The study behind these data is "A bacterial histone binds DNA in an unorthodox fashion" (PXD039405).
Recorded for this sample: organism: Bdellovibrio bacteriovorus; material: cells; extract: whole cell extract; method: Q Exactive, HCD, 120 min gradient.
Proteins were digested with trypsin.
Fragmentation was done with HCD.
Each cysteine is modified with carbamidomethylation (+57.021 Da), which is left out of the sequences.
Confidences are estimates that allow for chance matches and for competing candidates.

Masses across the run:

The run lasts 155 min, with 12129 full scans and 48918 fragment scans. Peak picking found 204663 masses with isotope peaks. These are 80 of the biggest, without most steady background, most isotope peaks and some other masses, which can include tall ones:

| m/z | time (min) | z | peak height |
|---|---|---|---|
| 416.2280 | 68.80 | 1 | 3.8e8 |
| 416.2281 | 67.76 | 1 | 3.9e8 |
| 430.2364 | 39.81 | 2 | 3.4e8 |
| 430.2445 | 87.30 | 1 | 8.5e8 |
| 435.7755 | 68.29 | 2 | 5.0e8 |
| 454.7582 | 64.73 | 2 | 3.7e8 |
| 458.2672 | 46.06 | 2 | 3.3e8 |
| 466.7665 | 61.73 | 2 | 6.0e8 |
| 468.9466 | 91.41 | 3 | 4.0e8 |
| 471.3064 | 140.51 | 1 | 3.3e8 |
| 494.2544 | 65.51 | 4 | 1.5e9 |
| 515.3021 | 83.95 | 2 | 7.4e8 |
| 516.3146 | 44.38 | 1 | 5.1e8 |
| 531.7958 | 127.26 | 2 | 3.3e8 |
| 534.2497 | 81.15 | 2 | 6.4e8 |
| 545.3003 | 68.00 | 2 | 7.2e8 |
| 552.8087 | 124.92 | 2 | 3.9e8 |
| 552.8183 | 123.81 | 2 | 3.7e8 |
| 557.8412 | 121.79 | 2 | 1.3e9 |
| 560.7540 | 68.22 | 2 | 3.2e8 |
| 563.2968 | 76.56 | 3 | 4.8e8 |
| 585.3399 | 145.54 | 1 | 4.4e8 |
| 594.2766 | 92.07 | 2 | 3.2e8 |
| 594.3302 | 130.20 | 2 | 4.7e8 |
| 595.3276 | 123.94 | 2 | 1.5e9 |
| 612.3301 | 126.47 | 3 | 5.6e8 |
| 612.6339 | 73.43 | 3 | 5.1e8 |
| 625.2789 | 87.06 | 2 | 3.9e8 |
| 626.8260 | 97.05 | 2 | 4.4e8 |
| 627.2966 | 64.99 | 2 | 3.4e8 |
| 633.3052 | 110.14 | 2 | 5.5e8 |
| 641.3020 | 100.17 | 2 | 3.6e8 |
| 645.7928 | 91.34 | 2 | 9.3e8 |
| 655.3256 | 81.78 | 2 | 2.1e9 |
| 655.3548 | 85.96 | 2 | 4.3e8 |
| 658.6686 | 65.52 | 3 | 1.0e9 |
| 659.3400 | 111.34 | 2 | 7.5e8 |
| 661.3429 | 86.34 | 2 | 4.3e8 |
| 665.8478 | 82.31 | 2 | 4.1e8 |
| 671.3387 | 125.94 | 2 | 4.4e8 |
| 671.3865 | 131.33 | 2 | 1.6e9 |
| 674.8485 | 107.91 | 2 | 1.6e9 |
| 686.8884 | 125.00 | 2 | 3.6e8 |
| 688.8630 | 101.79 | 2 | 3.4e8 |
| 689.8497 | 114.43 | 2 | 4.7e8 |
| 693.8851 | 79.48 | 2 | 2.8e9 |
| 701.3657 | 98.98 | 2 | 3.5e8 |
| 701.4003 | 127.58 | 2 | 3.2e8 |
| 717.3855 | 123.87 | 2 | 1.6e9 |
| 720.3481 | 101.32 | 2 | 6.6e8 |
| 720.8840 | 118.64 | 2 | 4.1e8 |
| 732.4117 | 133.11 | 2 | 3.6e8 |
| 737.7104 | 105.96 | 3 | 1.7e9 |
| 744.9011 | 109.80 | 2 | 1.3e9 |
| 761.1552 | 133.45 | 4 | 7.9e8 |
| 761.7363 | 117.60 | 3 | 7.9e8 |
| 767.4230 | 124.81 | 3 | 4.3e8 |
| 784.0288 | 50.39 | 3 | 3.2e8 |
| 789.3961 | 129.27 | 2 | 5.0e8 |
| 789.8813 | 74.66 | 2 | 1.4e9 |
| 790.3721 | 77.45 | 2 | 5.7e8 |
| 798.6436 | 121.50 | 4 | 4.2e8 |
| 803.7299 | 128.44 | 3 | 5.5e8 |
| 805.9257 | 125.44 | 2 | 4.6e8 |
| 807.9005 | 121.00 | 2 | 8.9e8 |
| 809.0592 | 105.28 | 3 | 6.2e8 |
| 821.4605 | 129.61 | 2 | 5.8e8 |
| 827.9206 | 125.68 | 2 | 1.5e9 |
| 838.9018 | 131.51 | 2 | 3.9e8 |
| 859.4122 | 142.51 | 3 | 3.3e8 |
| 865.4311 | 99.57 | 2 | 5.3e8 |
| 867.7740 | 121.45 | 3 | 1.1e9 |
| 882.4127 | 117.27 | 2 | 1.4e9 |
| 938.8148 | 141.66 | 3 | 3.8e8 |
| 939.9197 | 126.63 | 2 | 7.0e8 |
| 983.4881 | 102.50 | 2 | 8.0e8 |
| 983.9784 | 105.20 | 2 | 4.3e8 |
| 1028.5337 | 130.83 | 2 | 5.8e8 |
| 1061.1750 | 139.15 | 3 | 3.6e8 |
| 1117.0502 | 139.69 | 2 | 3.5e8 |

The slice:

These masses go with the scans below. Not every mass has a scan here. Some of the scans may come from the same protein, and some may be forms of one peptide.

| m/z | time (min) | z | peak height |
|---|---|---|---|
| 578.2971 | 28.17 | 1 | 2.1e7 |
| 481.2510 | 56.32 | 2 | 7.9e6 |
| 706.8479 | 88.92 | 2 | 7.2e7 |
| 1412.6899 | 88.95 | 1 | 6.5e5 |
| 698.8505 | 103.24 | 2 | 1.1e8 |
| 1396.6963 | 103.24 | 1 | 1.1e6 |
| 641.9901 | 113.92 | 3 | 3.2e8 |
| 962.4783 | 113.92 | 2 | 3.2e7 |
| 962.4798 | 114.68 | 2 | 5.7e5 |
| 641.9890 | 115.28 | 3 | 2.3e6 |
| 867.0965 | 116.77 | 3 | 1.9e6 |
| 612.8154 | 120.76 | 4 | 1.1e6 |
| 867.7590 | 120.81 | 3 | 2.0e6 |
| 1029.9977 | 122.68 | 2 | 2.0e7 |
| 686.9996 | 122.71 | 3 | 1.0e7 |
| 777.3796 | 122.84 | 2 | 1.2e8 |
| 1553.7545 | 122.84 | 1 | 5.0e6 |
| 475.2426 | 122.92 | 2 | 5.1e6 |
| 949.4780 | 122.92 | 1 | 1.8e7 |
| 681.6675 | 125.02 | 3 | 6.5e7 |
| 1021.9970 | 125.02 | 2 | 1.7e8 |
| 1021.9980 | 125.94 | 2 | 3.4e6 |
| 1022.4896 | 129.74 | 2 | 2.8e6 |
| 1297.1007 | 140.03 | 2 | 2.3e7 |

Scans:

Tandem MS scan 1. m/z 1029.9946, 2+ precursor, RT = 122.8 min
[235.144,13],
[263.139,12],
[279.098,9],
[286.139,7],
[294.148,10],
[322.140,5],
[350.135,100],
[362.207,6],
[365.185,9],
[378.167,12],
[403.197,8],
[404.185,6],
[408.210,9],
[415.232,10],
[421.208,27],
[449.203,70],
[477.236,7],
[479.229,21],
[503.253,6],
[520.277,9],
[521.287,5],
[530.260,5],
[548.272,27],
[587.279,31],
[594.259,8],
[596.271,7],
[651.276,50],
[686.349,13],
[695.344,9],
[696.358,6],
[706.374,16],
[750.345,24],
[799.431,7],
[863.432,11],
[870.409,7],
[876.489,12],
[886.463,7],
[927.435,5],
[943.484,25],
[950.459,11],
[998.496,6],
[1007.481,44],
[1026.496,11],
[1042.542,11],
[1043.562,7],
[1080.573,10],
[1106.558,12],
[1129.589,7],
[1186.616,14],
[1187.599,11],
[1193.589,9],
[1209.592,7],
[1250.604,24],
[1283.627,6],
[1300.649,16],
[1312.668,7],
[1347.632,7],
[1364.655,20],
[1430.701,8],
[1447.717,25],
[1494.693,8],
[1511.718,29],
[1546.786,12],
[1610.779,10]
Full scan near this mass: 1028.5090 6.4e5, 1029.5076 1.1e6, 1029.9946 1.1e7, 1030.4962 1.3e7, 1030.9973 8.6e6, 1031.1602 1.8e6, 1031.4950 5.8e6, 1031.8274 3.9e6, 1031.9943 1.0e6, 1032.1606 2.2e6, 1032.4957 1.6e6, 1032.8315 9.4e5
Ion assignments:
| m/z | ion |
|---|---|
| 294.148 | y2+ |
| 365.185 | y3+ |
| 479.229 | y4+ |
| 594.259 | y5+ |
| 651.276 | y6+ |
| 750.345 | y7+ |
| 863.432 | y8+ |
| 950.459 | y9+ |
| 1007.481 | y10+ |
| 1106.558 | y11+ |
| 1193.589 | y12+ |
| 1250.604 | y13+ |
| 1364.655 | y14+ |
| 1511.718 | y15+ |
| 1610.779 | y16+ |
| 350.135 | b3+ |
| 449.203 | b4+ |
| 548.272 | b5+ |
| 695.344 | b6+ |
| 415.232 | y4-CH4SO+ |
| 587.279 | y6-CH4SO+ |
| 686.349 | y7-CH4SO+ |
| 799.431 | y8-CH4SO+ |
| 886.463 | y9-CH4SO+ |
| 943.484 | y10-CH4SO+ |
| 1129.589 | y12-CH4SO+ |
| 1300.649 | y14-CH4SO+ |
| 1347.632 | y14-NH3+ |
| 1494.693 | y15-NH3+ |
| 1546.786 | y16-CH4SO+ |
| 530.260 | b5-H2O+ |
| 1447.717 | b15-H2O+ |
| 322.140 | a3+ |
| 421.208 | a4+ |
| 520.277 | a5+ |
| 235.144 | int YV-CO |
| 263.139 | int YV |
| 279.098 | int DY |
| 362.207 | int YVV |
| 378.167 | int DYV |
| 477.236 | int DYVV |
Possible peptides:
  ADYVVFNGSVGSLVGDNAM[Oxidation]K	high
Source protein: Copper-containing nitrite reductase (Bd2608, Q6MK08)

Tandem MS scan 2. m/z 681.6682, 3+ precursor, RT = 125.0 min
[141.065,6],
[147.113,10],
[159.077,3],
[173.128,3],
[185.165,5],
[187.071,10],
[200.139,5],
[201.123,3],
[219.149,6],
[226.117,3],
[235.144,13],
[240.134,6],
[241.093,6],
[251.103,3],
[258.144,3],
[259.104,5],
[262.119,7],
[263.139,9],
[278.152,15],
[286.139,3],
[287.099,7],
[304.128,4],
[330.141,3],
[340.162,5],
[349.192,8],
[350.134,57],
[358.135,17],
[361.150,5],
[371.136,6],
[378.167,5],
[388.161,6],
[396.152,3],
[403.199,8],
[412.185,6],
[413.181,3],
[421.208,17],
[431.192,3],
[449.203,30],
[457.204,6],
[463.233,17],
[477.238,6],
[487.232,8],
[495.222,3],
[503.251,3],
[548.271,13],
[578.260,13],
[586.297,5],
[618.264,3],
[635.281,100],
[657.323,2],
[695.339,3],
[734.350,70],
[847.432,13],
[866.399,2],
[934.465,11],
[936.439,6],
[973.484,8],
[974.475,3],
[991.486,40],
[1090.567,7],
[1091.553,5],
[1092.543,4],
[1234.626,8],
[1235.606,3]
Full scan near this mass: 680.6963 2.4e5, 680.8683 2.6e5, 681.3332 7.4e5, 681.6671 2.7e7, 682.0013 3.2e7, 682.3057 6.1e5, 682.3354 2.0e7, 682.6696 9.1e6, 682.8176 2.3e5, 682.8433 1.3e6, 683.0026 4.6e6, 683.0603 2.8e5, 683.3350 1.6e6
Compared with scan 1, the neutral mass is about 15.99 Da lighter. Shared peaks include scan 1's b3+, b4+, b5+ and b6+. Moved by the same mass: that scan's y2+ to 278.152, y3+ to 349.192, y4+ to 463.233, y5+ to 578.260, y6+ to 635.281.
Ion assignments:
| m/z | ion |
|---|---|
| 147.113 | y1+ |
| 278.152 | y2+ |
| 349.192 | y3+ |
| 463.233 | y4+ |
| 578.260 | y5+ |
| 635.281 | y6+ |
| 734.350 | y7+ |
| 847.432 | y8+ |
| 934.465 | y9+ |
| 991.486 | y10+ |
| 187.071 | b2+ |
| 350.134 | b3+ |
| 449.203 | b4+ |
| 548.271 | b5+ |
| 695.339 | b6+ |
| 866.399 | b8+ |
| 973.484 | y10-H2O+ |
| 431.192 | b4-H2O+ |
| 159.077 | a2+ |
| 421.208 | a4+ |
| 173.128 | int SL-CO |
| 201.123 | int SL |
| 235.144 | int YV-CO |
| 240.134 | int GSL-H2O |
| 241.093 | int NGS-H2O |
| 258.144 | int GSL |
| 259.104 | int NGS |
| 262.119 | int FN |
| 263.139 | int YV |
| 287.099 | int GDN |
| 358.135 | int GDNA |
| 378.167 | int DYV |
| 477.238 | int DYVV |
Possible peptides:
  ADYVVFNGSVGSLVGDNAMK	high
Source protein: Copper-containing nitrite reductase (Bd2608, Q6MK08)

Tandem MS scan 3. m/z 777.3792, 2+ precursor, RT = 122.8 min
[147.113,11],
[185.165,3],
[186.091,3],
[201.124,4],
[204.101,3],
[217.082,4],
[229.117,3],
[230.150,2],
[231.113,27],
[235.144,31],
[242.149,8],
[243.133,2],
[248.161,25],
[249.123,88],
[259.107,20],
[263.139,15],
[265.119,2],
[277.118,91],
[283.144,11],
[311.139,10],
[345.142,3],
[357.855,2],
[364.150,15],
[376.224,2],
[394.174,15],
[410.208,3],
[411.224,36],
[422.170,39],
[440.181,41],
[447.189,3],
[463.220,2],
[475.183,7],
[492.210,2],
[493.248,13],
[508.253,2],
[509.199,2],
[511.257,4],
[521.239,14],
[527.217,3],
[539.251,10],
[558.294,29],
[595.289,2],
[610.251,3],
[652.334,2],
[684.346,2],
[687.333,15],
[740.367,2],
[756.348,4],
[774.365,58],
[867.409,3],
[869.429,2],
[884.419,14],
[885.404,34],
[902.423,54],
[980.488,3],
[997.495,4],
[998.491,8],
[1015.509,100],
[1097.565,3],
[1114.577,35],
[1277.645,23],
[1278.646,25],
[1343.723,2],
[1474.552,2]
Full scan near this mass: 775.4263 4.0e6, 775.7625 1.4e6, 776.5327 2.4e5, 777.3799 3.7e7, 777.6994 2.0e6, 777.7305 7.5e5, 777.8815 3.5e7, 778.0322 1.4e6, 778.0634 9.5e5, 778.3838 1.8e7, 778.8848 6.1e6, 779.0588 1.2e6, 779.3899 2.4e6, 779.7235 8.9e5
Ion assignments:
| m/z | ion |
|---|---|
| 147.113 | y1+ |
| 248.161 | y2+ |
| 411.224 | y3+ |
| 558.294 | y4+ |
| 687.333 | y5+ |
| 774.365 | y6+ |
| 902.423 | y7+ |
| 1015.509 | y8+ |
| 508.253 | y8++ |
| 1114.577 | y9+ |
| 1277.645 | y10+ |
| 277.118 | b2+ |
| 440.181 | b3+ |
| 539.251 | b4+ |
| 652.334 | b5+ |
| 230.150 | y2-H2O+ |
| 756.348 | y6-H2O+ |
| 884.419 | y7-H2O+ |
| 885.404 | y7-NH3+ |
| 997.495 | y8-H2O+ |
| 998.491 | y8-NH3+ |
| 259.107 | b2-H2O+ |
| 422.170 | b3-H2O+ |
| 521.239 | b4-H2O+ |
| 249.123 | a2+ |
| 511.257 | a4+ |
| 217.082 | int SE |
| 235.144 | int YV-CO |
| 242.149 | int LQ |
| 263.139 | int YV |
| 265.119 | int YT |
| 283.144 | int FY-CO |
| 311.139 | int FY |
| 345.142 | int QSE |
| 364.150 | int SEF |
| 376.224 | int YVL |
| 410.208 | int FYV |
| 492.210 | int QSEF |
| 527.217 | int SEFY |
| 1278.646 | y10+ M+1 |
Possible peptides:
  EFYVLQSEFYTK	high
Source protein: Copper-containing nitrite reductase (Bd2608, Q6MK08)

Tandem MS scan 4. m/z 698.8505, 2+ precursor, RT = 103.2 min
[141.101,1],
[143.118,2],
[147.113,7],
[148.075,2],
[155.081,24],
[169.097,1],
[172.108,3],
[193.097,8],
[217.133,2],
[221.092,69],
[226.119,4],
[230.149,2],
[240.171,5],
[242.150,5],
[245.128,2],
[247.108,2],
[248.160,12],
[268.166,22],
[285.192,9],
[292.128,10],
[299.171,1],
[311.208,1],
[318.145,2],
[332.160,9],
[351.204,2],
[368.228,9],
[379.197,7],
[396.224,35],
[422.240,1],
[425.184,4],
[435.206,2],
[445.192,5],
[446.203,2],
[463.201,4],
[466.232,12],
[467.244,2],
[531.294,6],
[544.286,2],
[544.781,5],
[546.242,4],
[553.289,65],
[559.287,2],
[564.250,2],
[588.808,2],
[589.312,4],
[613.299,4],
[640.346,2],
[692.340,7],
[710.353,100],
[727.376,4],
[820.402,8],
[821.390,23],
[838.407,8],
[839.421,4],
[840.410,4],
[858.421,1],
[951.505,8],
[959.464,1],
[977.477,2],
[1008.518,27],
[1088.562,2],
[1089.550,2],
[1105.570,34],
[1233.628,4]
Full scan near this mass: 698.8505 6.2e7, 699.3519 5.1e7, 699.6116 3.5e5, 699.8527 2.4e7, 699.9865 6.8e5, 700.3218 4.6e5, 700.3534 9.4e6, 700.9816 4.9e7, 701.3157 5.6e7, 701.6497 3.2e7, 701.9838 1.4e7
Ion assignments:
| m/z | ion |
|---|---|
| 147.113 | y1+ |
| 248.160 | y2+ |
| 379.197 | y3+ |
| 466.232 | y4+ |
| 613.299 | y5+ |
| 710.353 | y6+ |
| 838.407 | y7+ |
| 1008.518 | y9+ |
| 1105.570 | y10+ |
| 553.289 | y10++ |
| 588.808 | y11++ |
| 1233.628 | y12+ |
| 221.092 | b2+ |
| 292.128 | b3+ |
| 446.203 | b5+ |
| 559.287 | b6+ |
| 230.149 | y2-H2O+ |
| 692.340 | y6-H2O+ |
| 820.402 | y7-H2O+ |
| 821.390 | y7-NH3+ |
| 467.244 | y8-H2O++ |
| 544.286 | y10-H2O++ |
| 193.097 | a2+ |
| 531.294 | a6+ |
| 141.101 | int AP-CO |
| 155.081 | int PG |
| 169.097 | int AP |
| 217.133 | int PF-CO |
| 226.119 | int QP |
| 242.150 | int LQ |
| 245.128 | int PF |
| 268.166 | int PGL |
| 299.171 | int GLQ |
| 332.160 | int PFS |
| 396.224 | int PGLQ |
| 463.201 | int PFSM |
| 564.250 | int PFSMT |
| 640.346 | int PGLQPF |
Possible peptides:
  YGAPGLQPFSMTK	high
Source protein: Copper-containing nitrite reductase (Bd2608, Q6MK08)

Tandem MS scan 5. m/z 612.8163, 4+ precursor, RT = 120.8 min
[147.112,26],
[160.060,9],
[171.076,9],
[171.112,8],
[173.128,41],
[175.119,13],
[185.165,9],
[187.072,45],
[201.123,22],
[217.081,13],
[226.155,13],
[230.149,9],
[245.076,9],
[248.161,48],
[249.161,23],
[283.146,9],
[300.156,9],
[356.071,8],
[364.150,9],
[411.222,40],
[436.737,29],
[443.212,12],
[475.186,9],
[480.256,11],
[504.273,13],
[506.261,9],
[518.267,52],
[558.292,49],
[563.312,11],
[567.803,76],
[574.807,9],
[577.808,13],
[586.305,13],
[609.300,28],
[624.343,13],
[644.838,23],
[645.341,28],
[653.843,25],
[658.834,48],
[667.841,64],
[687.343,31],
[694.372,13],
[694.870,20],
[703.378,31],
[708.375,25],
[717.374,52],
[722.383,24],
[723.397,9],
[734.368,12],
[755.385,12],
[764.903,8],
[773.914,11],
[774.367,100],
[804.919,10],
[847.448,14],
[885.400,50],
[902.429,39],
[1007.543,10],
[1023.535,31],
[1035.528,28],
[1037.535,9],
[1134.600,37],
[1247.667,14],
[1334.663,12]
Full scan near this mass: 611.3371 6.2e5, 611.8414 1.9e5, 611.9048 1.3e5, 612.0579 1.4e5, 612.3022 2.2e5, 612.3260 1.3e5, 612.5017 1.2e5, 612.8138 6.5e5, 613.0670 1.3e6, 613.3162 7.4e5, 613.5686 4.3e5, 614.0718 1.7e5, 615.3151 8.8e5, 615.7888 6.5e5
Compared with scan 3, the neutral mass is about 894.49 Da heavier. The peaks in common include that scan's y1+, y2+, y3+, y4+, y5+, y6+ and y7+. Moved by the same mass: that scan's b3+ to 1334.663 (b11+ here).
Ion assignments:
| m/z | ion |
|---|---|
| 147.112 | y1+ |
| 248.161 | y2+ |
| 411.222 | y3+ |
| 558.292 | y4+ |
| 687.343 | y5+ |
| 774.367 | y6+ |
| 902.429 | y7+ |
| 187.072 | b2+ |
| 300.156 | b3+ |
| 586.305 | b10++ |
| 1334.663 | b11+ |
| 667.841 | b11++ |
| 717.374 | b12++ |
| 773.914 | b13++ |
| 734.368 | b18+++ |
| 230.149 | y2-H2O+ |
| 885.400 | y7-NH3+ |
| 722.383 | b7-NH3+ |
| 658.834 | b11-H2O++ |
| 708.375 | b12-H2O++ |
| 764.903 | b13-H2O++ |
| 171.112 | int GL |
| 217.081 | int SE |
| 226.155 | int PK |
| 364.150 | int SEF |
Possible peptides:
  EGLPKVDREFYVLQSEFYTK	high
Source protein: Copper-containing nitrite reductase (Bd2608, Q6MK08)

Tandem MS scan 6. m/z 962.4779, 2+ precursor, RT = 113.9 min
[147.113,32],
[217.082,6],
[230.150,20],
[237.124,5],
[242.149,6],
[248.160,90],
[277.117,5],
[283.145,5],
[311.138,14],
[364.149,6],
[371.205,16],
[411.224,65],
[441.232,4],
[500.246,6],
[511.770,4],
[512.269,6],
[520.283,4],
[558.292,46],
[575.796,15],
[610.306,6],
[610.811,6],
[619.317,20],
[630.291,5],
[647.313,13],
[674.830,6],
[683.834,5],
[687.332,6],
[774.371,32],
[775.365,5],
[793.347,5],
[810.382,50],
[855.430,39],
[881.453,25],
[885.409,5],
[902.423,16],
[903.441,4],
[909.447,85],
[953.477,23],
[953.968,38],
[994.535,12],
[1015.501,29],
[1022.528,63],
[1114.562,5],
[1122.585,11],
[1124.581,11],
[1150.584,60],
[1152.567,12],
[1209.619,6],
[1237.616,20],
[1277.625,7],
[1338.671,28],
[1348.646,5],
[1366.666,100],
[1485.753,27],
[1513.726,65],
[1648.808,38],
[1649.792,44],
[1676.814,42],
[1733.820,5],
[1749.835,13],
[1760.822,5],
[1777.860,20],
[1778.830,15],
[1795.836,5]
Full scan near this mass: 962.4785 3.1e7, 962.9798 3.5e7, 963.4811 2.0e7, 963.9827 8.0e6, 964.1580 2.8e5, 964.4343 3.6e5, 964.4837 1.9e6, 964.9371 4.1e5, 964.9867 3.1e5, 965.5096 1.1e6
Compared with scan 3, the neutral mass is about 370.20 Da heavier. Recurring here: scan 3's y3+, y4+, y5+, y6+, y7+, y8+, y9+ and y10+. Moved by the same mass: scan 3's b2+ to 647.313 (b5+ here), b3+ to 810.382 (b6+ here), b4+ to 909.447 (b7+ here), b5+ to 1022.528 (b8+ here).
Ion assignments:
| m/z | ion |
|---|---|
| 147.113 | y1+ |
| 248.160 | y2+ |
| 411.224 | y3+ |
| 558.292 | y4+ |
| 687.332 | y5+ |
| 774.371 | y6+ |
| 902.423 | y7+ |
| 1015.501 | y8+ |
| 1114.562 | y9+ |
| 1277.625 | y10+ |
| 855.430 | y13++ |
| 371.205 | b3+ |
| 500.246 | b4+ |
| 647.313 | b5+ |
| 810.382 | b6+ |
| 909.447 | b7+ |
| 1022.528 | b8+ |
| 511.770 | b8++ |
| 1150.584 | b9+ |
| 575.796 | b9++ |
| 1237.616 | b10+ |
| 619.317 | b10++ |
| 1366.666 | b11+ |
| 683.834 | b11++ |
| 1513.726 | b12+ |
| 1676.814 | b13+ |
| 1777.860 | b14+ |
| 230.150 | y2-H2O+ |
| 885.409 | y7-NH3+ |
| 630.291 | b5-NH3+ |
| 793.347 | b6-NH3+ |
| 610.306 | b10-H2O++ |
| 610.811 | b10-NH3++ |
| 1348.646 | b11-H2O+ |
| 674.830 | b11-H2O++ |
| 1760.822 | b14-NH3+ |
| 881.453 | a7+ |
| 994.535 | a8+ |
| 1209.619 | a10+ |
| 1338.671 | a11+ |
| 1648.808 | a13+ |
| 953.477 | p-H2O++ |
| 953.968 | p-NH3++ |
| 217.082 | int SE |
| 242.149 | int LQ |
| 277.117 | int EF |
| 283.145 | int FY-CO |
| 311.138 | int FY |
| 364.149 | int SEF |
Possible peptides:
  VDREFYVLQSEFYTK	high
Source protein: Copper-containing nitrite reductase (Bd2608, Q6MK08)

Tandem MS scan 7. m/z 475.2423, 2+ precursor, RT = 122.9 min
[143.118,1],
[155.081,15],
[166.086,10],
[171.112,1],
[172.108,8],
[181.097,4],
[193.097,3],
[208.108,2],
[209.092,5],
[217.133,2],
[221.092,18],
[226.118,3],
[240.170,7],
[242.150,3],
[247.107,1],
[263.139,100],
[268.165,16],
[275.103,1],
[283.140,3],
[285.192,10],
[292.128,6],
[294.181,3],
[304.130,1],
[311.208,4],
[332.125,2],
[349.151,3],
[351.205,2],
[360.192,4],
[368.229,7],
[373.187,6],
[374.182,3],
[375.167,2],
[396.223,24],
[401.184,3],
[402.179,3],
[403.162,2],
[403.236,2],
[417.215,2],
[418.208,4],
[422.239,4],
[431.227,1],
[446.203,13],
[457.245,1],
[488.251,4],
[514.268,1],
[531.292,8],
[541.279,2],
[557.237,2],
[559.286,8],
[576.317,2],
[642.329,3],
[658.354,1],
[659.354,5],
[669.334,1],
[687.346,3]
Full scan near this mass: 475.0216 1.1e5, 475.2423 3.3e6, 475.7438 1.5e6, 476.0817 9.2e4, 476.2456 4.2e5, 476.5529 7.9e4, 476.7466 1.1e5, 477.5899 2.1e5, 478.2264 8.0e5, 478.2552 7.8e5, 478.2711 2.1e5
Relative to scan 4, the neutral mass is about 447.22 Da lighter. Shared peaks include scan 4's b2+, b3+, b5+ and b6+. Moved by the same mass: scan 4's y5+ to 166.086 (y1+ here), y6+ to 263.139 (y2+ here), y10+ to 658.354 (y6+ here).
Ion assignments:
| m/z | ion |
|---|---|
| 166.086 | y1+ |
| 263.139 | y2+ |
| 658.354 | y6+ |
| 221.092 | b2+ |
| 292.128 | b3+ |
| 446.203 | b5+ |
| 559.286 | b6+ |
| 687.346 | b7+ |
| 373.187 | y3-H2O+ |
| 541.279 | b6-H2O+ |
| 669.334 | b7-H2O+ |
| 193.097 | a2+ |
| 418.208 | a5+ |
| 531.292 | a6+ |
| 659.354 | a7+ |
| 143.118 | int GL-CO |
| 155.081 | int PG |
| 171.112 | int GL |
| 226.118 | int QP |
| 242.150 | int LQ |
| 268.165 | int PGL |
| 283.140 | int GAPG |
| 396.223 | int PGLQ |
Possible peptides:
  YGAPGLQPF	high
Source protein: Copper-containing nitrite reductase (Bd2608, Q6MK08)

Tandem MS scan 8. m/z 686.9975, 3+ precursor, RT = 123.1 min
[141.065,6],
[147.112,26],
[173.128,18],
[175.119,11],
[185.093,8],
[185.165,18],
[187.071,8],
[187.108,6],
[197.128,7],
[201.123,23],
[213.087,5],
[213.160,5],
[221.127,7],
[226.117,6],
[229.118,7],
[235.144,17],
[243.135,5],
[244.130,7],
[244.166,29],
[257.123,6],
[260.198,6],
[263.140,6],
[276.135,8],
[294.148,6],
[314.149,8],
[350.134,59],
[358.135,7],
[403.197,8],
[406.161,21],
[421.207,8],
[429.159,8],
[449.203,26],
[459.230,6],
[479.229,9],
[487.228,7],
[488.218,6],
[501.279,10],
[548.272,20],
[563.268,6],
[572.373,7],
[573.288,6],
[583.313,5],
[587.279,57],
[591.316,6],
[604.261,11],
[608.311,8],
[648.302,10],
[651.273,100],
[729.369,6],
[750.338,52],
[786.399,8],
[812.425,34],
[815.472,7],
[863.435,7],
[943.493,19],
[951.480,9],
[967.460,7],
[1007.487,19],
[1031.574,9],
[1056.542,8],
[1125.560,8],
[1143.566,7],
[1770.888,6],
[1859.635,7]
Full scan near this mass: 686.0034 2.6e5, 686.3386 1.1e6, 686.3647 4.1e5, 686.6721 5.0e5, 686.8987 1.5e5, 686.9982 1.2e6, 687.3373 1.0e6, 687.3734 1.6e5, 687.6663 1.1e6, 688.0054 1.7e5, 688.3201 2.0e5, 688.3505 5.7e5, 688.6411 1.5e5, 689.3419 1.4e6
The same neutral mass as scan 1, at another charge and at about the same time. Shared peaks include that scan's b4+, b5+, y2+, y4+, y6+, y7+, y8+ and y10+.
Ion assignments:
| m/z | ion |
|---|---|
| 147.112 | y1+ |
| 294.148 | y2+ |
| 479.229 | y4+ |
| 651.273 | y6+ |
| 750.338 | y7+ |
| 863.435 | y8+ |
| 1007.487 | y10+ |
| 187.071 | b2+ |
| 350.134 | b3+ |
| 449.203 | b4+ |
| 548.272 | b5+ |
| 587.279 | y6-CH4SO+ |
| 421.207 | a4+ |
| 226.117 | int GSV-H2O |
| 244.130 | int GSV |
| 358.135 | int GDNA |
Possible peptides:
  ADYVVFNGSVGSLVGDNAM[Oxidation]K	high
Source protein: Copper-containing nitrite reductase (Bd2608, Q6MK08)

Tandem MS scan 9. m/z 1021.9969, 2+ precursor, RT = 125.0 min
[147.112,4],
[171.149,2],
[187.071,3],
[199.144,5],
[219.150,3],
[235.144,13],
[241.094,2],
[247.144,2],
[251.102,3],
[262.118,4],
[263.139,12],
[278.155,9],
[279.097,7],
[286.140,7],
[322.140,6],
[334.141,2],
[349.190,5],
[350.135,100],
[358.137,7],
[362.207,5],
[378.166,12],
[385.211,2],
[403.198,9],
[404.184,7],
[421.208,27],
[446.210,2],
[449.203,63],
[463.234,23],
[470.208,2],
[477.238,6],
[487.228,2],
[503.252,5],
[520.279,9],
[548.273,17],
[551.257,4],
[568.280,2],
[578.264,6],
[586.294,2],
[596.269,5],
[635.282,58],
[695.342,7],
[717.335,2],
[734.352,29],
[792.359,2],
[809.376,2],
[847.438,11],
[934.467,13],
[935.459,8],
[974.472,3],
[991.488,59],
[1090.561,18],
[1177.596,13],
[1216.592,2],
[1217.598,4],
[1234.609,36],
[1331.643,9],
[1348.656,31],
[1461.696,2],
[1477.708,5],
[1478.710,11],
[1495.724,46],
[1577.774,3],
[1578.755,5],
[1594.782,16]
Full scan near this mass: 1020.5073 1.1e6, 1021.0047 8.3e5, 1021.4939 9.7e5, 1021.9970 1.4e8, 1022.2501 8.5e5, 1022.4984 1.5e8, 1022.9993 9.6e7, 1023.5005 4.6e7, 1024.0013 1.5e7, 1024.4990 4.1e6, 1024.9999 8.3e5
The same neutral mass as scan 2, in a different charge state and at about the same time. The peaks in common include scan 2's y3+, y4+, y5+, y6+, y7+, y8+, y9+ and y10+.
Ion assignments:
| m/z | ion |
|---|---|
| 147.112 | y1+ |
| 278.155 | y2+ |
| 349.190 | y3+ |
| 463.234 | y4+ |
| 578.264 | y5+ |
| 635.282 | y6+ |
| 734.352 | y7+ |
| 847.438 | y8+ |
| 934.467 | y9+ |
| 991.488 | y10+ |
| 1090.561 | y11+ |
| 1177.596 | y12+ |
| 1234.609 | y13+ |
| 1348.656 | y14+ |
| 1495.724 | y15+ |
| 1594.782 | y16+ |
| 187.071 | b2+ |
| 350.135 | b3+ |
| 449.203 | b4+ |
| 548.273 | b5+ |
| 695.342 | b6+ |
| 809.376 | b7+ |
| 446.210 | y4-NH3+ |
| 974.472 | y10-NH3+ |
| 1216.592 | y13-H2O+ |
| 1217.598 | y13-NH3+ |
| 1331.643 | y14-NH3+ |
| 1477.708 | y15-H2O+ |
| 1478.710 | y15-NH3+ |
| 1577.774 | y16-NH3+ |
| 792.359 | b7-NH3+ |
| 322.140 | a3+ |
| 421.208 | a4+ |
| 520.279 | a5+ |
| 171.149 | int VV-CO |
| 199.144 | int VV |
| 219.150 | int VF-CO |
| 235.144 | int YV-CO |
| 247.144 | int VF |
| 251.102 | int DY-CO |
| 262.118 | int FN |
| 263.139 | int YV |
| 279.097 | int DY |
| 358.137 | int GDNA |
| 362.207 | int YVV |
| 378.166 | int DYV |
| 385.211 | int LVGD |
| 477.238 | int DYVV |
Possible peptides:
  ADYVVFNGSVGSLVGDNAMK	high
Source protein: Copper-containing nitrite reductase (Bd2608, Q6MK08)

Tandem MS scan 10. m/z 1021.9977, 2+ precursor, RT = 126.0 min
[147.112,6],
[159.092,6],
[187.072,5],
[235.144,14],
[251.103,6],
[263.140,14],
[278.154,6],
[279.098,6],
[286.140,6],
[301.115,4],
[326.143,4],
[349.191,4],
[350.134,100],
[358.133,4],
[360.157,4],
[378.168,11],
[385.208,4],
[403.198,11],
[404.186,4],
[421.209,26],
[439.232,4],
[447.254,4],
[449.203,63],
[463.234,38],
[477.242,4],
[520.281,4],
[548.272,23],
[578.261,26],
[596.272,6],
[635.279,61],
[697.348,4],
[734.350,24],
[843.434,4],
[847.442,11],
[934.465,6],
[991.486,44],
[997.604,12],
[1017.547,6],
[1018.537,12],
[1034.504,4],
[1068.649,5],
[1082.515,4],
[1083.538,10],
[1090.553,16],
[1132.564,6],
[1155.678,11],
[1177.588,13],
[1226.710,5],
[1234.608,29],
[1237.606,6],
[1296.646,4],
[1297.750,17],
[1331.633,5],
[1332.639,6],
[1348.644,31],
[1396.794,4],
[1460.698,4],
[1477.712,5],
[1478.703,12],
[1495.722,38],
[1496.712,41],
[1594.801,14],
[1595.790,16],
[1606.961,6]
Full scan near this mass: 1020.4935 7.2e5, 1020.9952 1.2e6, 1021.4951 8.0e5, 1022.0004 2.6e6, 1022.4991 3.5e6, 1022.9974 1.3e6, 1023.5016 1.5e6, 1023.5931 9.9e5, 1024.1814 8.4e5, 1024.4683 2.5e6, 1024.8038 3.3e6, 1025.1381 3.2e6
Same precursor as scan 9. Shared peaks include that scan's y9+, y10+, y11+, y12+, y13+, y14+, y15+ and y16+.
Ion assignments:
| m/z | ion |
|---|---|
| 147.112 | y1+ |
| 278.154 | y2+ |
| 349.191 | y3+ |
| 463.234 | y4+ |
| 578.261 | y5+ |
| 635.279 | y6+ |
| 734.350 | y7+ |
| 847.442 | y8+ |
| 934.465 | y9+ |
| 991.486 | y10+ |
| 1090.553 | y11+ |
| 1177.588 | y12+ |
| 1234.608 | y13+ |
| 1348.644 | y14+ |
| 1495.722 | y15+ |
| 1594.801 | y16+ |
| 187.072 | b2+ |
| 350.134 | b3+ |
| 449.203 | b4+ |
| 548.272 | b5+ |
| 1331.633 | y14-NH3+ |
| 1477.712 | y15-H2O+ |
| 1478.703 | y15-NH3+ |
| 1034.504 | b10-H2O+ |
| 421.209 | a4+ |
| 520.281 | a5+ |
| 235.144 | int YV-CO |
| 251.103 | int DY-CO |
| 263.140 | int YV |
| 279.098 | int DY |
| 301.115 | int DNA |
| 358.133 | int GDNA |
| 378.168 | int DYV |
| 385.208 | int LVGD |
| 1332.639 | y14-NH3+ M+1 |
| 1496.712 | y15+ M+1 |
Possible peptides:
  ADYVVFNGSVGSLVGDNAMK	high
Source protein: Copper-containing nitrite reductase (Bd2608, Q6MK08)

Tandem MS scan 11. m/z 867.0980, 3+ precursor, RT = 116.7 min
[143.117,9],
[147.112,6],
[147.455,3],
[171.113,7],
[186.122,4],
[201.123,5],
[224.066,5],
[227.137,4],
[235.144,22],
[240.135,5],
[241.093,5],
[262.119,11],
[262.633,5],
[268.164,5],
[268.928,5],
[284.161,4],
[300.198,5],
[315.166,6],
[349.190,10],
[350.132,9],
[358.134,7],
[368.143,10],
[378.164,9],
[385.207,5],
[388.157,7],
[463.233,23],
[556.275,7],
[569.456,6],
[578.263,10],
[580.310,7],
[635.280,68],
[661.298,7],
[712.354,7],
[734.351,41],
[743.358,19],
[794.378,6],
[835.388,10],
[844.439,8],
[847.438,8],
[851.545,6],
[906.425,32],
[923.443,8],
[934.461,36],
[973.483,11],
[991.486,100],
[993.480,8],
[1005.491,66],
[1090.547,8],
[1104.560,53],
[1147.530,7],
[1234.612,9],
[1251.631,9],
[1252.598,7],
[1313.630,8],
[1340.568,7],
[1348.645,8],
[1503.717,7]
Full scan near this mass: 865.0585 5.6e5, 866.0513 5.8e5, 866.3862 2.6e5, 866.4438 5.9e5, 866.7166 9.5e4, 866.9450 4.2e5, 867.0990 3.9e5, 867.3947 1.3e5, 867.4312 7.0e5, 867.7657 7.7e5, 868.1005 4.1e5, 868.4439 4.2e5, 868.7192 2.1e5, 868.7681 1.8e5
Relative to scan 2, the neutral mass is about 556.29 Da heavier. Recurring here: scan 2's y3+, y4+, y5+, y6+, y7+, y8+, y9+ and y10+. Shifted by that mass: that scan's b2+ to 743.358 (b7+ here), b3+ to 906.425 (b8+ here), b4+ to 1005.491 (b9+ here), b5+ to 1104.560 (b10+ here), b6+ to 1251.631 (b11+ here).
Ion assignments:
| m/z | ion |
|---|---|
| 147.112 | y1+ |
| 349.190 | y3+ |
| 463.233 | y4+ |
| 578.263 | y5+ |
| 635.280 | y6+ |
| 734.351 | y7+ |
| 847.438 | y8+ |
| 934.461 | y9+ |
| 991.486 | y10+ |
| 1090.547 | y11+ |
| 1234.612 | y13+ |
| 1348.645 | y14+ |
| 171.113 | b2+ |
| 743.358 | b7+ |
| 906.425 | b8+ |
| 1005.491 | b9+ |
| 1104.560 | b10+ |
| 1251.631 | b11+ |
| 973.483 | y10-H2O+ |
| 143.117 | a2+ |
| 201.123 | int SL |
| 262.119 | int FN |
| 315.166 | int KAD |
| 350.132 | int ADY |
| 358.134 | int GDNA |
| 378.164 | int DYV |
| 385.207 | int LVGD |
Possible peptides:
  AVEEKADYVVFNGSVGSLVGDNAMK	high
Source protein: Copper-containing nitrite reductase (Bd2608, Q6MK08)

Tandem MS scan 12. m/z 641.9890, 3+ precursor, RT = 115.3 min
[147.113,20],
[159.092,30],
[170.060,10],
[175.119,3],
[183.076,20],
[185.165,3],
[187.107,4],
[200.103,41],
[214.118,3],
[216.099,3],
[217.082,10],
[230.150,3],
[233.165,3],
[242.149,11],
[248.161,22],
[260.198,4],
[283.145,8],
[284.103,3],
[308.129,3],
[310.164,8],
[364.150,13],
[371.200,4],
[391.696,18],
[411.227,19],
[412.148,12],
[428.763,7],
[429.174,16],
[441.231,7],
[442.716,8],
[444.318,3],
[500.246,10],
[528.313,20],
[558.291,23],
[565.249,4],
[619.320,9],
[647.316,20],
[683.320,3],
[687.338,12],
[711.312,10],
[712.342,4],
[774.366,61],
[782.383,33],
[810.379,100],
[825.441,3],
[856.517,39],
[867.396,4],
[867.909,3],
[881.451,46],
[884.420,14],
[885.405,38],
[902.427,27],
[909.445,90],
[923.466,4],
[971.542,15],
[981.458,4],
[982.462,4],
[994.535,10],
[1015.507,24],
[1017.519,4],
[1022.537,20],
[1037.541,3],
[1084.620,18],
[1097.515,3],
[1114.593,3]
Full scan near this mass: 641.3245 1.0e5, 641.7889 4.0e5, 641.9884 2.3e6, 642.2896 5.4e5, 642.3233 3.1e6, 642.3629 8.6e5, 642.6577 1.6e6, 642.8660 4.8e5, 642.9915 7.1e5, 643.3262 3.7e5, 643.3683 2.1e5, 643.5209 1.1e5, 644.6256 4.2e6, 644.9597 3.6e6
Same neutral mass as scan 6, in a different charge state. The peaks in common include scan 6's y1+, y2+, y3+, y4+, y5+, y6+, y7+ and y8+.
Ion assignments:
| m/z | ion |
|---|---|
| 147.113 | y1+ |
| 248.161 | y2+ |
| 411.227 | y3+ |
| 558.291 | y4+ |
| 687.338 | y5+ |
| 774.366 | y6+ |
| 902.427 | y7+ |
| 1015.507 | y8+ |
| 1114.593 | y9+ |
| 371.200 | b3+ |
| 500.246 | b4+ |
| 647.316 | b5+ |
| 810.379 | b6+ |
| 909.445 | b7+ |
| 1022.537 | b8+ |
| 619.320 | b10++ |
| 230.150 | y2-H2O+ |
| 884.420 | y7-H2O+ |
| 885.405 | y7-NH3+ |
| 442.716 | y7-H2O++ |
| 187.107 | a2+ |
| 782.383 | a6+ |
| 881.451 | a7+ |
| 994.535 | a8+ |
| 216.099 | int QS |
| 217.082 | int SE |
| 242.149 | int LQ |
| 364.150 | int SEF |
Possible peptides:
  VDREFYVLQSEFYTK	high
Source protein: Copper-containing nitrite reductase (Bd2608, Q6MK08)
Probable second peptide in the scan: AQLDPDSIALLK, charge 2, m/z 642.36; its peaks: b2+ 200.103, y2+ 260.198, y4+ 444.318, y8+ 856.517, y9+ 971.542, y10+ 1084.620

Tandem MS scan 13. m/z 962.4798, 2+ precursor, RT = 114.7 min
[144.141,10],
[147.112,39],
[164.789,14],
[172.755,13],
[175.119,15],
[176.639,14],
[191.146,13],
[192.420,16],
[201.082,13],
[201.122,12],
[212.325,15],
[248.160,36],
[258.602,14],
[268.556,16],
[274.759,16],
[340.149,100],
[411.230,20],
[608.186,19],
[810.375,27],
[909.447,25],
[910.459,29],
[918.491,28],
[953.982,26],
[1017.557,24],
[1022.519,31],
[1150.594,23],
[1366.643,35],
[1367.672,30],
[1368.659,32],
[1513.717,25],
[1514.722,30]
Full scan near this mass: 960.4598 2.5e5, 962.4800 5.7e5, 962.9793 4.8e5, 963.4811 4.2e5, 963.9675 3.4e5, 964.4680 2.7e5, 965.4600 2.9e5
The same neutral mass as scan 12, in a different charge state. The peaks in common include that scan's b6+, b7+, b8+, y1+, y2+ and y3+.
Ion assignments:
| m/z | ion |
|---|---|
| 147.112 | y1+ |
| 248.160 | y2+ |
| 411.230 | y3+ |
| 810.375 | b6+ |
| 909.447 | b7+ |
| 1022.519 | b8+ |
| 1150.594 | b9+ |
| 1366.643 | b11+ |
| 1513.717 | b12+ |
| 953.982 | p-NH3++ |
| 1514.722 | b12+ M+1 |
Possible peptides:
  VDREFYVLQSEFYTK	high
Source protein: Copper-containing nitrite reductase (Bd2608, Q6MK08)

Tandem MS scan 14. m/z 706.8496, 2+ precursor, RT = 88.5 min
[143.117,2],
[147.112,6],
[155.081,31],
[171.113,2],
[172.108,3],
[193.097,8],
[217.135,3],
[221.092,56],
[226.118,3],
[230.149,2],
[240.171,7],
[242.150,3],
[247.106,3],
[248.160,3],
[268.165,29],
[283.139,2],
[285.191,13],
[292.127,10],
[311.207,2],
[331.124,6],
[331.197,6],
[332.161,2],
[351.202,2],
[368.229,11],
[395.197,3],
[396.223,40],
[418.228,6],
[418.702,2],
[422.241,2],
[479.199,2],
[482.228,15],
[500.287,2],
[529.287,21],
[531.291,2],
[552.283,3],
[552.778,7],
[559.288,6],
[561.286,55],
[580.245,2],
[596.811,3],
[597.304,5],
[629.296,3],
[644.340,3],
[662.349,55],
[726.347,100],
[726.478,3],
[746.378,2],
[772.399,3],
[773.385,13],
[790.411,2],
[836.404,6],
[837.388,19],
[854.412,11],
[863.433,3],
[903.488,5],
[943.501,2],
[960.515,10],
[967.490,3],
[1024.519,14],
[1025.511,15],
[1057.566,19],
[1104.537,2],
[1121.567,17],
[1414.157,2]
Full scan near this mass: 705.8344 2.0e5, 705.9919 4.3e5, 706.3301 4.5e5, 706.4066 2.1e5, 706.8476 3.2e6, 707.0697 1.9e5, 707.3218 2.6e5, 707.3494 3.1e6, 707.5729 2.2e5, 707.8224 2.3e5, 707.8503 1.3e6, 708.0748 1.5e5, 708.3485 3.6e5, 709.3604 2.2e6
Relative to scan 4, the neutral mass is about 16.00 Da heavier. Recurring here: scan 4's b2+, b3+, b6+, y1+ and y2+. Moved by the same mass: that scan's y3+ to 395.197, y4+ to 482.228, y5+ to 629.296, y6+ to 726.347, y7+ to 854.412.
Ion assignments:
| m/z | ion |
|---|---|
| 147.112 | y1+ |
| 248.160 | y2+ |
| 395.197 | y3+ |
| 482.228 | y4+ |
| 629.296 | y5+ |
| 726.347 | y6+ |
| 854.412 | y7+ |
| 967.490 | y8+ |
| 1024.519 | y9+ |
| 1121.567 | y10+ |
| 561.286 | y10++ |
| 596.811 | y11++ |
| 221.092 | b2+ |
| 292.127 | b3+ |
| 559.288 | b6+ |
| 230.149 | y2-H2O+ |
| 331.197 | y3-CH4SO+ |
| 418.228 | y4-CH4SO+ |
| 662.349 | y6-CH4SO+ |
| 790.411 | y7-CH4SO+ |
| 836.404 | y7-H2O+ |
| 837.388 | y7-NH3+ |
| 418.702 | y7-H2O++ |
| 903.488 | y8-CH4SO+ |
| 960.515 | y9-CH4SO+ |
| 1057.566 | y10-CH4SO+ |
| 1104.537 | y10-NH3+ |
| 529.287 | y10-CH4SO++ |
| 552.283 | y10-H2O++ |
| 552.778 | y10-NH3++ |
| 193.097 | a2+ |
| 531.291 | a6+ |
| 143.117 | int GL-CO |
| 155.081 | int PG |
| 171.113 | int GL |
| 226.118 | int QP |
| 242.150 | int LQ |
| 268.165 | int PGL |
| 283.139 | int GAPG |
| 332.161 | int PFS |
| 396.223 | int PGLQ |
| 479.199 | int PFSM[Oxidation] |
| 580.245 | int PFSM[Oxidation]T |
Possible peptides:
  YGAPGLQPFSM[Oxidation]TK	high
Source protein: Copper-containing nitrite reductase (Bd2608, Q6MK08)

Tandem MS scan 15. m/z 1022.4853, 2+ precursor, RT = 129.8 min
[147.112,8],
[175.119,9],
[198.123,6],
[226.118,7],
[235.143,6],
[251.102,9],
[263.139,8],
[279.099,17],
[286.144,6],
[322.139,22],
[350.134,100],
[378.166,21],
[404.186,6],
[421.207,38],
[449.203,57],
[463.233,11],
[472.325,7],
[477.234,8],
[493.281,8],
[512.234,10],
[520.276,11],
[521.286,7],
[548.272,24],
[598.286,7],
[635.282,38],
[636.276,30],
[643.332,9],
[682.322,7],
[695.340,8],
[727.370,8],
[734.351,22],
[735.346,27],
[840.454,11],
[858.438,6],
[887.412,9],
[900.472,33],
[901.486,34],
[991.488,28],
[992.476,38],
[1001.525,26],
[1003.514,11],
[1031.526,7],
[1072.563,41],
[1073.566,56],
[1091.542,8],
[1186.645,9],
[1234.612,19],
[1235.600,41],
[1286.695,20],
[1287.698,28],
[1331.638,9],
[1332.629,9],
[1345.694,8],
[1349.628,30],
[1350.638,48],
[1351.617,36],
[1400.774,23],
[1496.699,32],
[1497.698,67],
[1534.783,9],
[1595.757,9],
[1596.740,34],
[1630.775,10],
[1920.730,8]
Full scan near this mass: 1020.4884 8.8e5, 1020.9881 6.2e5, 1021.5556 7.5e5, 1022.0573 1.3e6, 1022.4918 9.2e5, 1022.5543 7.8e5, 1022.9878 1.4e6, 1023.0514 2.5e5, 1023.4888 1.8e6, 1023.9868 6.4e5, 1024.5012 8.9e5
Relative to scan 2, the neutral mass is about 0.97 Da heavier. Shared peaks include that scan's b4+, b5+, b6+, y1+, y4+, y6+, y7+ and y10+.
Ion assignments:
| m/z | ion |
|---|---|
| 147.112 | y1+ |
| 463.233 | y4+ |
| 635.282 | y6+ |
| 734.351 | y7+ |
| 991.488 | y10+ |
| 1234.612 | y13+ |
| 1349.628 | y14+ |
| 1496.699 | y15+ |
| 350.134 | b3+ |
| 449.203 | b4+ |
| 548.272 | b5+ |
| 695.340 | b6+ |
| 1331.638 | y14-H2O+ |
| 322.139 | a3+ |
| 421.207 | a4+ |
| 520.276 | a5+ |
| 378.166 | int DYV |
| 477.234 | int DYVV |
| 1332.629 | y14-H2O+ M+1 |
| 1350.638 | y14+ M+1 |
Possible peptides:
  ADYVVFN[Deamidated]GSVGSLVGDNAMK	low
Source protein: Copper-containing nitrite reductase (Bd2608, Q6MK08), if the peptide is right

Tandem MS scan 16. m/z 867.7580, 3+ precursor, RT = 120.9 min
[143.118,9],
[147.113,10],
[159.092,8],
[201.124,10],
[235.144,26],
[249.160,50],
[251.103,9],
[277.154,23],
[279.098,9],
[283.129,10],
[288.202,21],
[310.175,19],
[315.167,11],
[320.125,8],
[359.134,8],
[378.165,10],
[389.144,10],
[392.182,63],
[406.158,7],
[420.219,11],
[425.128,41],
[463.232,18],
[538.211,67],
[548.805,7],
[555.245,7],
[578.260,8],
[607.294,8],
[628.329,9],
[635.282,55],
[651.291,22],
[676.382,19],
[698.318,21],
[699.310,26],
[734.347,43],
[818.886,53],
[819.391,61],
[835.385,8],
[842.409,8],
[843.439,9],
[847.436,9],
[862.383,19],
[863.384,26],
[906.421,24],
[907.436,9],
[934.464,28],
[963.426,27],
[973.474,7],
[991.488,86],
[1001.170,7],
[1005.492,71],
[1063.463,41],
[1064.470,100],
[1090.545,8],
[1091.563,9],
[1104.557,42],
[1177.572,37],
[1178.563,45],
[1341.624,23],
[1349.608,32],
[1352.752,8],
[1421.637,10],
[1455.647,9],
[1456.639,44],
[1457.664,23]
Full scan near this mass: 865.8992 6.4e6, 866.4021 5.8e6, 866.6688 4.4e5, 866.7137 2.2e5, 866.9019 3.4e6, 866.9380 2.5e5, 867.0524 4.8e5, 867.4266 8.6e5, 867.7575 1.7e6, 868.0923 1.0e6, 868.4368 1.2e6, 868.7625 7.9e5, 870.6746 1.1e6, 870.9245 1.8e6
Ion assignments:
| m/z | ion |
|---|---|
| 147.113 | y1+ |
| 463.232 | y4+ |
| 578.260 | y5+ |
| 635.282 | y6+ |
| 734.347 | y7+ |
| 847.436 | y8+ |
| 934.464 | y9+ |
| 991.488 | y10+ |
| 1090.545 | y11+ |
| 628.329 | b6+ |
| 906.421 | b8+ |
| 1005.492 | b9+ |
| 1104.557 | b10+ |
| 973.474 | y10-H2O+ |
| 143.118 | a2+ |
| 315.167 | int KAD |
| 320.125 | int FN[Deamidated]G |
| 378.165 | int DYV |
Possible peptides:
  AVEEKADYVVFN[Deamidated]GSVGSLVGDNAMK with an M+1 precursor	fairly high
Source protein: Copper-containing nitrite reductase (Bd2608, Q6MK08)

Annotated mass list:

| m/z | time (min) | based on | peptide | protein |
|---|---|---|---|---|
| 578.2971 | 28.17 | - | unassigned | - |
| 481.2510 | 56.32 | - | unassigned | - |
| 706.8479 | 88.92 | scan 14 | YGAPGLQPFSM[Oxidation]TK | Copper-containing nitrite reductase (Q6MK08) |
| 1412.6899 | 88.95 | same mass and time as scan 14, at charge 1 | YGAPGLQPFSM[Oxidation]TK | Copper-containing nitrite reductase (Q6MK08) |
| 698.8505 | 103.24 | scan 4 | YGAPGLQPFSMTK | Copper-containing nitrite reductase (Q6MK08) |
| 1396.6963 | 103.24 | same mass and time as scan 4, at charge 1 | YGAPGLQPFSMTK | Copper-containing nitrite reductase (Q6MK08) |
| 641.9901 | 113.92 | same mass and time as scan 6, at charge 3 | VDREFYVLQSEFYTK | Copper-containing nitrite reductase (Q6MK08) |
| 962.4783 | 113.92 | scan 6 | VDREFYVLQSEFYTK | Copper-containing nitrite reductase (Q6MK08) |
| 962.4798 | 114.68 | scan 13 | VDREFYVLQSEFYTK | Copper-containing nitrite reductase (Q6MK08) |
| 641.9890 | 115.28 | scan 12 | VDREFYVLQSEFYTK | Copper-containing nitrite reductase (Q6MK08) |
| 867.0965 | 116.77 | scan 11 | AVEEKADYVVFNGSVGSLVGDNAMK | Copper-containing nitrite reductase (Q6MK08) |
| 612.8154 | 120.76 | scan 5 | EGLPKVDREFYVLQSEFYTK | Copper-containing nitrite reductase (Q6MK08) |
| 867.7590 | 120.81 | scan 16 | AVEEKADYVVFN[Deamidated]GSVGSLVGDNAMK with an M+1 precursor | Copper-containing nitrite reductase (Q6MK08) |
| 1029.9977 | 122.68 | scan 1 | ADYVVFNGSVGSLVGDNAM[Oxidation]K | Copper-containing nitrite reductase (Q6MK08) |
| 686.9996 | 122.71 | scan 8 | ADYVVFNGSVGSLVGDNAM[Oxidation]K | Copper-containing nitrite reductase (Q6MK08) |
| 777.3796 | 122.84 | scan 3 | EFYVLQSEFYTK | Copper-containing nitrite reductase (Q6MK08) |
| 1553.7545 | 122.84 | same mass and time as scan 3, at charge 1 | EFYVLQSEFYTK | Copper-containing nitrite reductase (Q6MK08) |
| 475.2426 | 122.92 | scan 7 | YGAPGLQPF | Copper-containing nitrite reductase (Q6MK08) |
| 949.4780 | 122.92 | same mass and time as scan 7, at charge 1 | YGAPGLQPF | Copper-containing nitrite reductase (Q6MK08) |
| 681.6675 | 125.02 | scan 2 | ADYVVFNGSVGSLVGDNAMK | Copper-containing nitrite reductase (Q6MK08) |
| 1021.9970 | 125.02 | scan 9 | ADYVVFNGSVGSLVGDNAMK | Copper-containing nitrite reductase (Q6MK08) |
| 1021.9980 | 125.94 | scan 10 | ADYVVFNGSVGSLVGDNAMK | Copper-containing nitrite reductase (Q6MK08) |
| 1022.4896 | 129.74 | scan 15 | ADYVVFN[Deamidated]GSVGSLVGDNAMK (uncertain) | Copper-containing nitrite reductase (Q6MK08), if the peptide is right |
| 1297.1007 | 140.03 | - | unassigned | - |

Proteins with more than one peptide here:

- Scans 1, 2, 3, 4, 5, 6, 7, 8, 9, 10, 11, 12, 13, 14 and 16: 7 peptides of Copper-containing nitrite reductase (Bd2608, Q6MK08). These scans cover residues 173-192 and 195-232 of its 471 residues. Scan 15 may belong here too.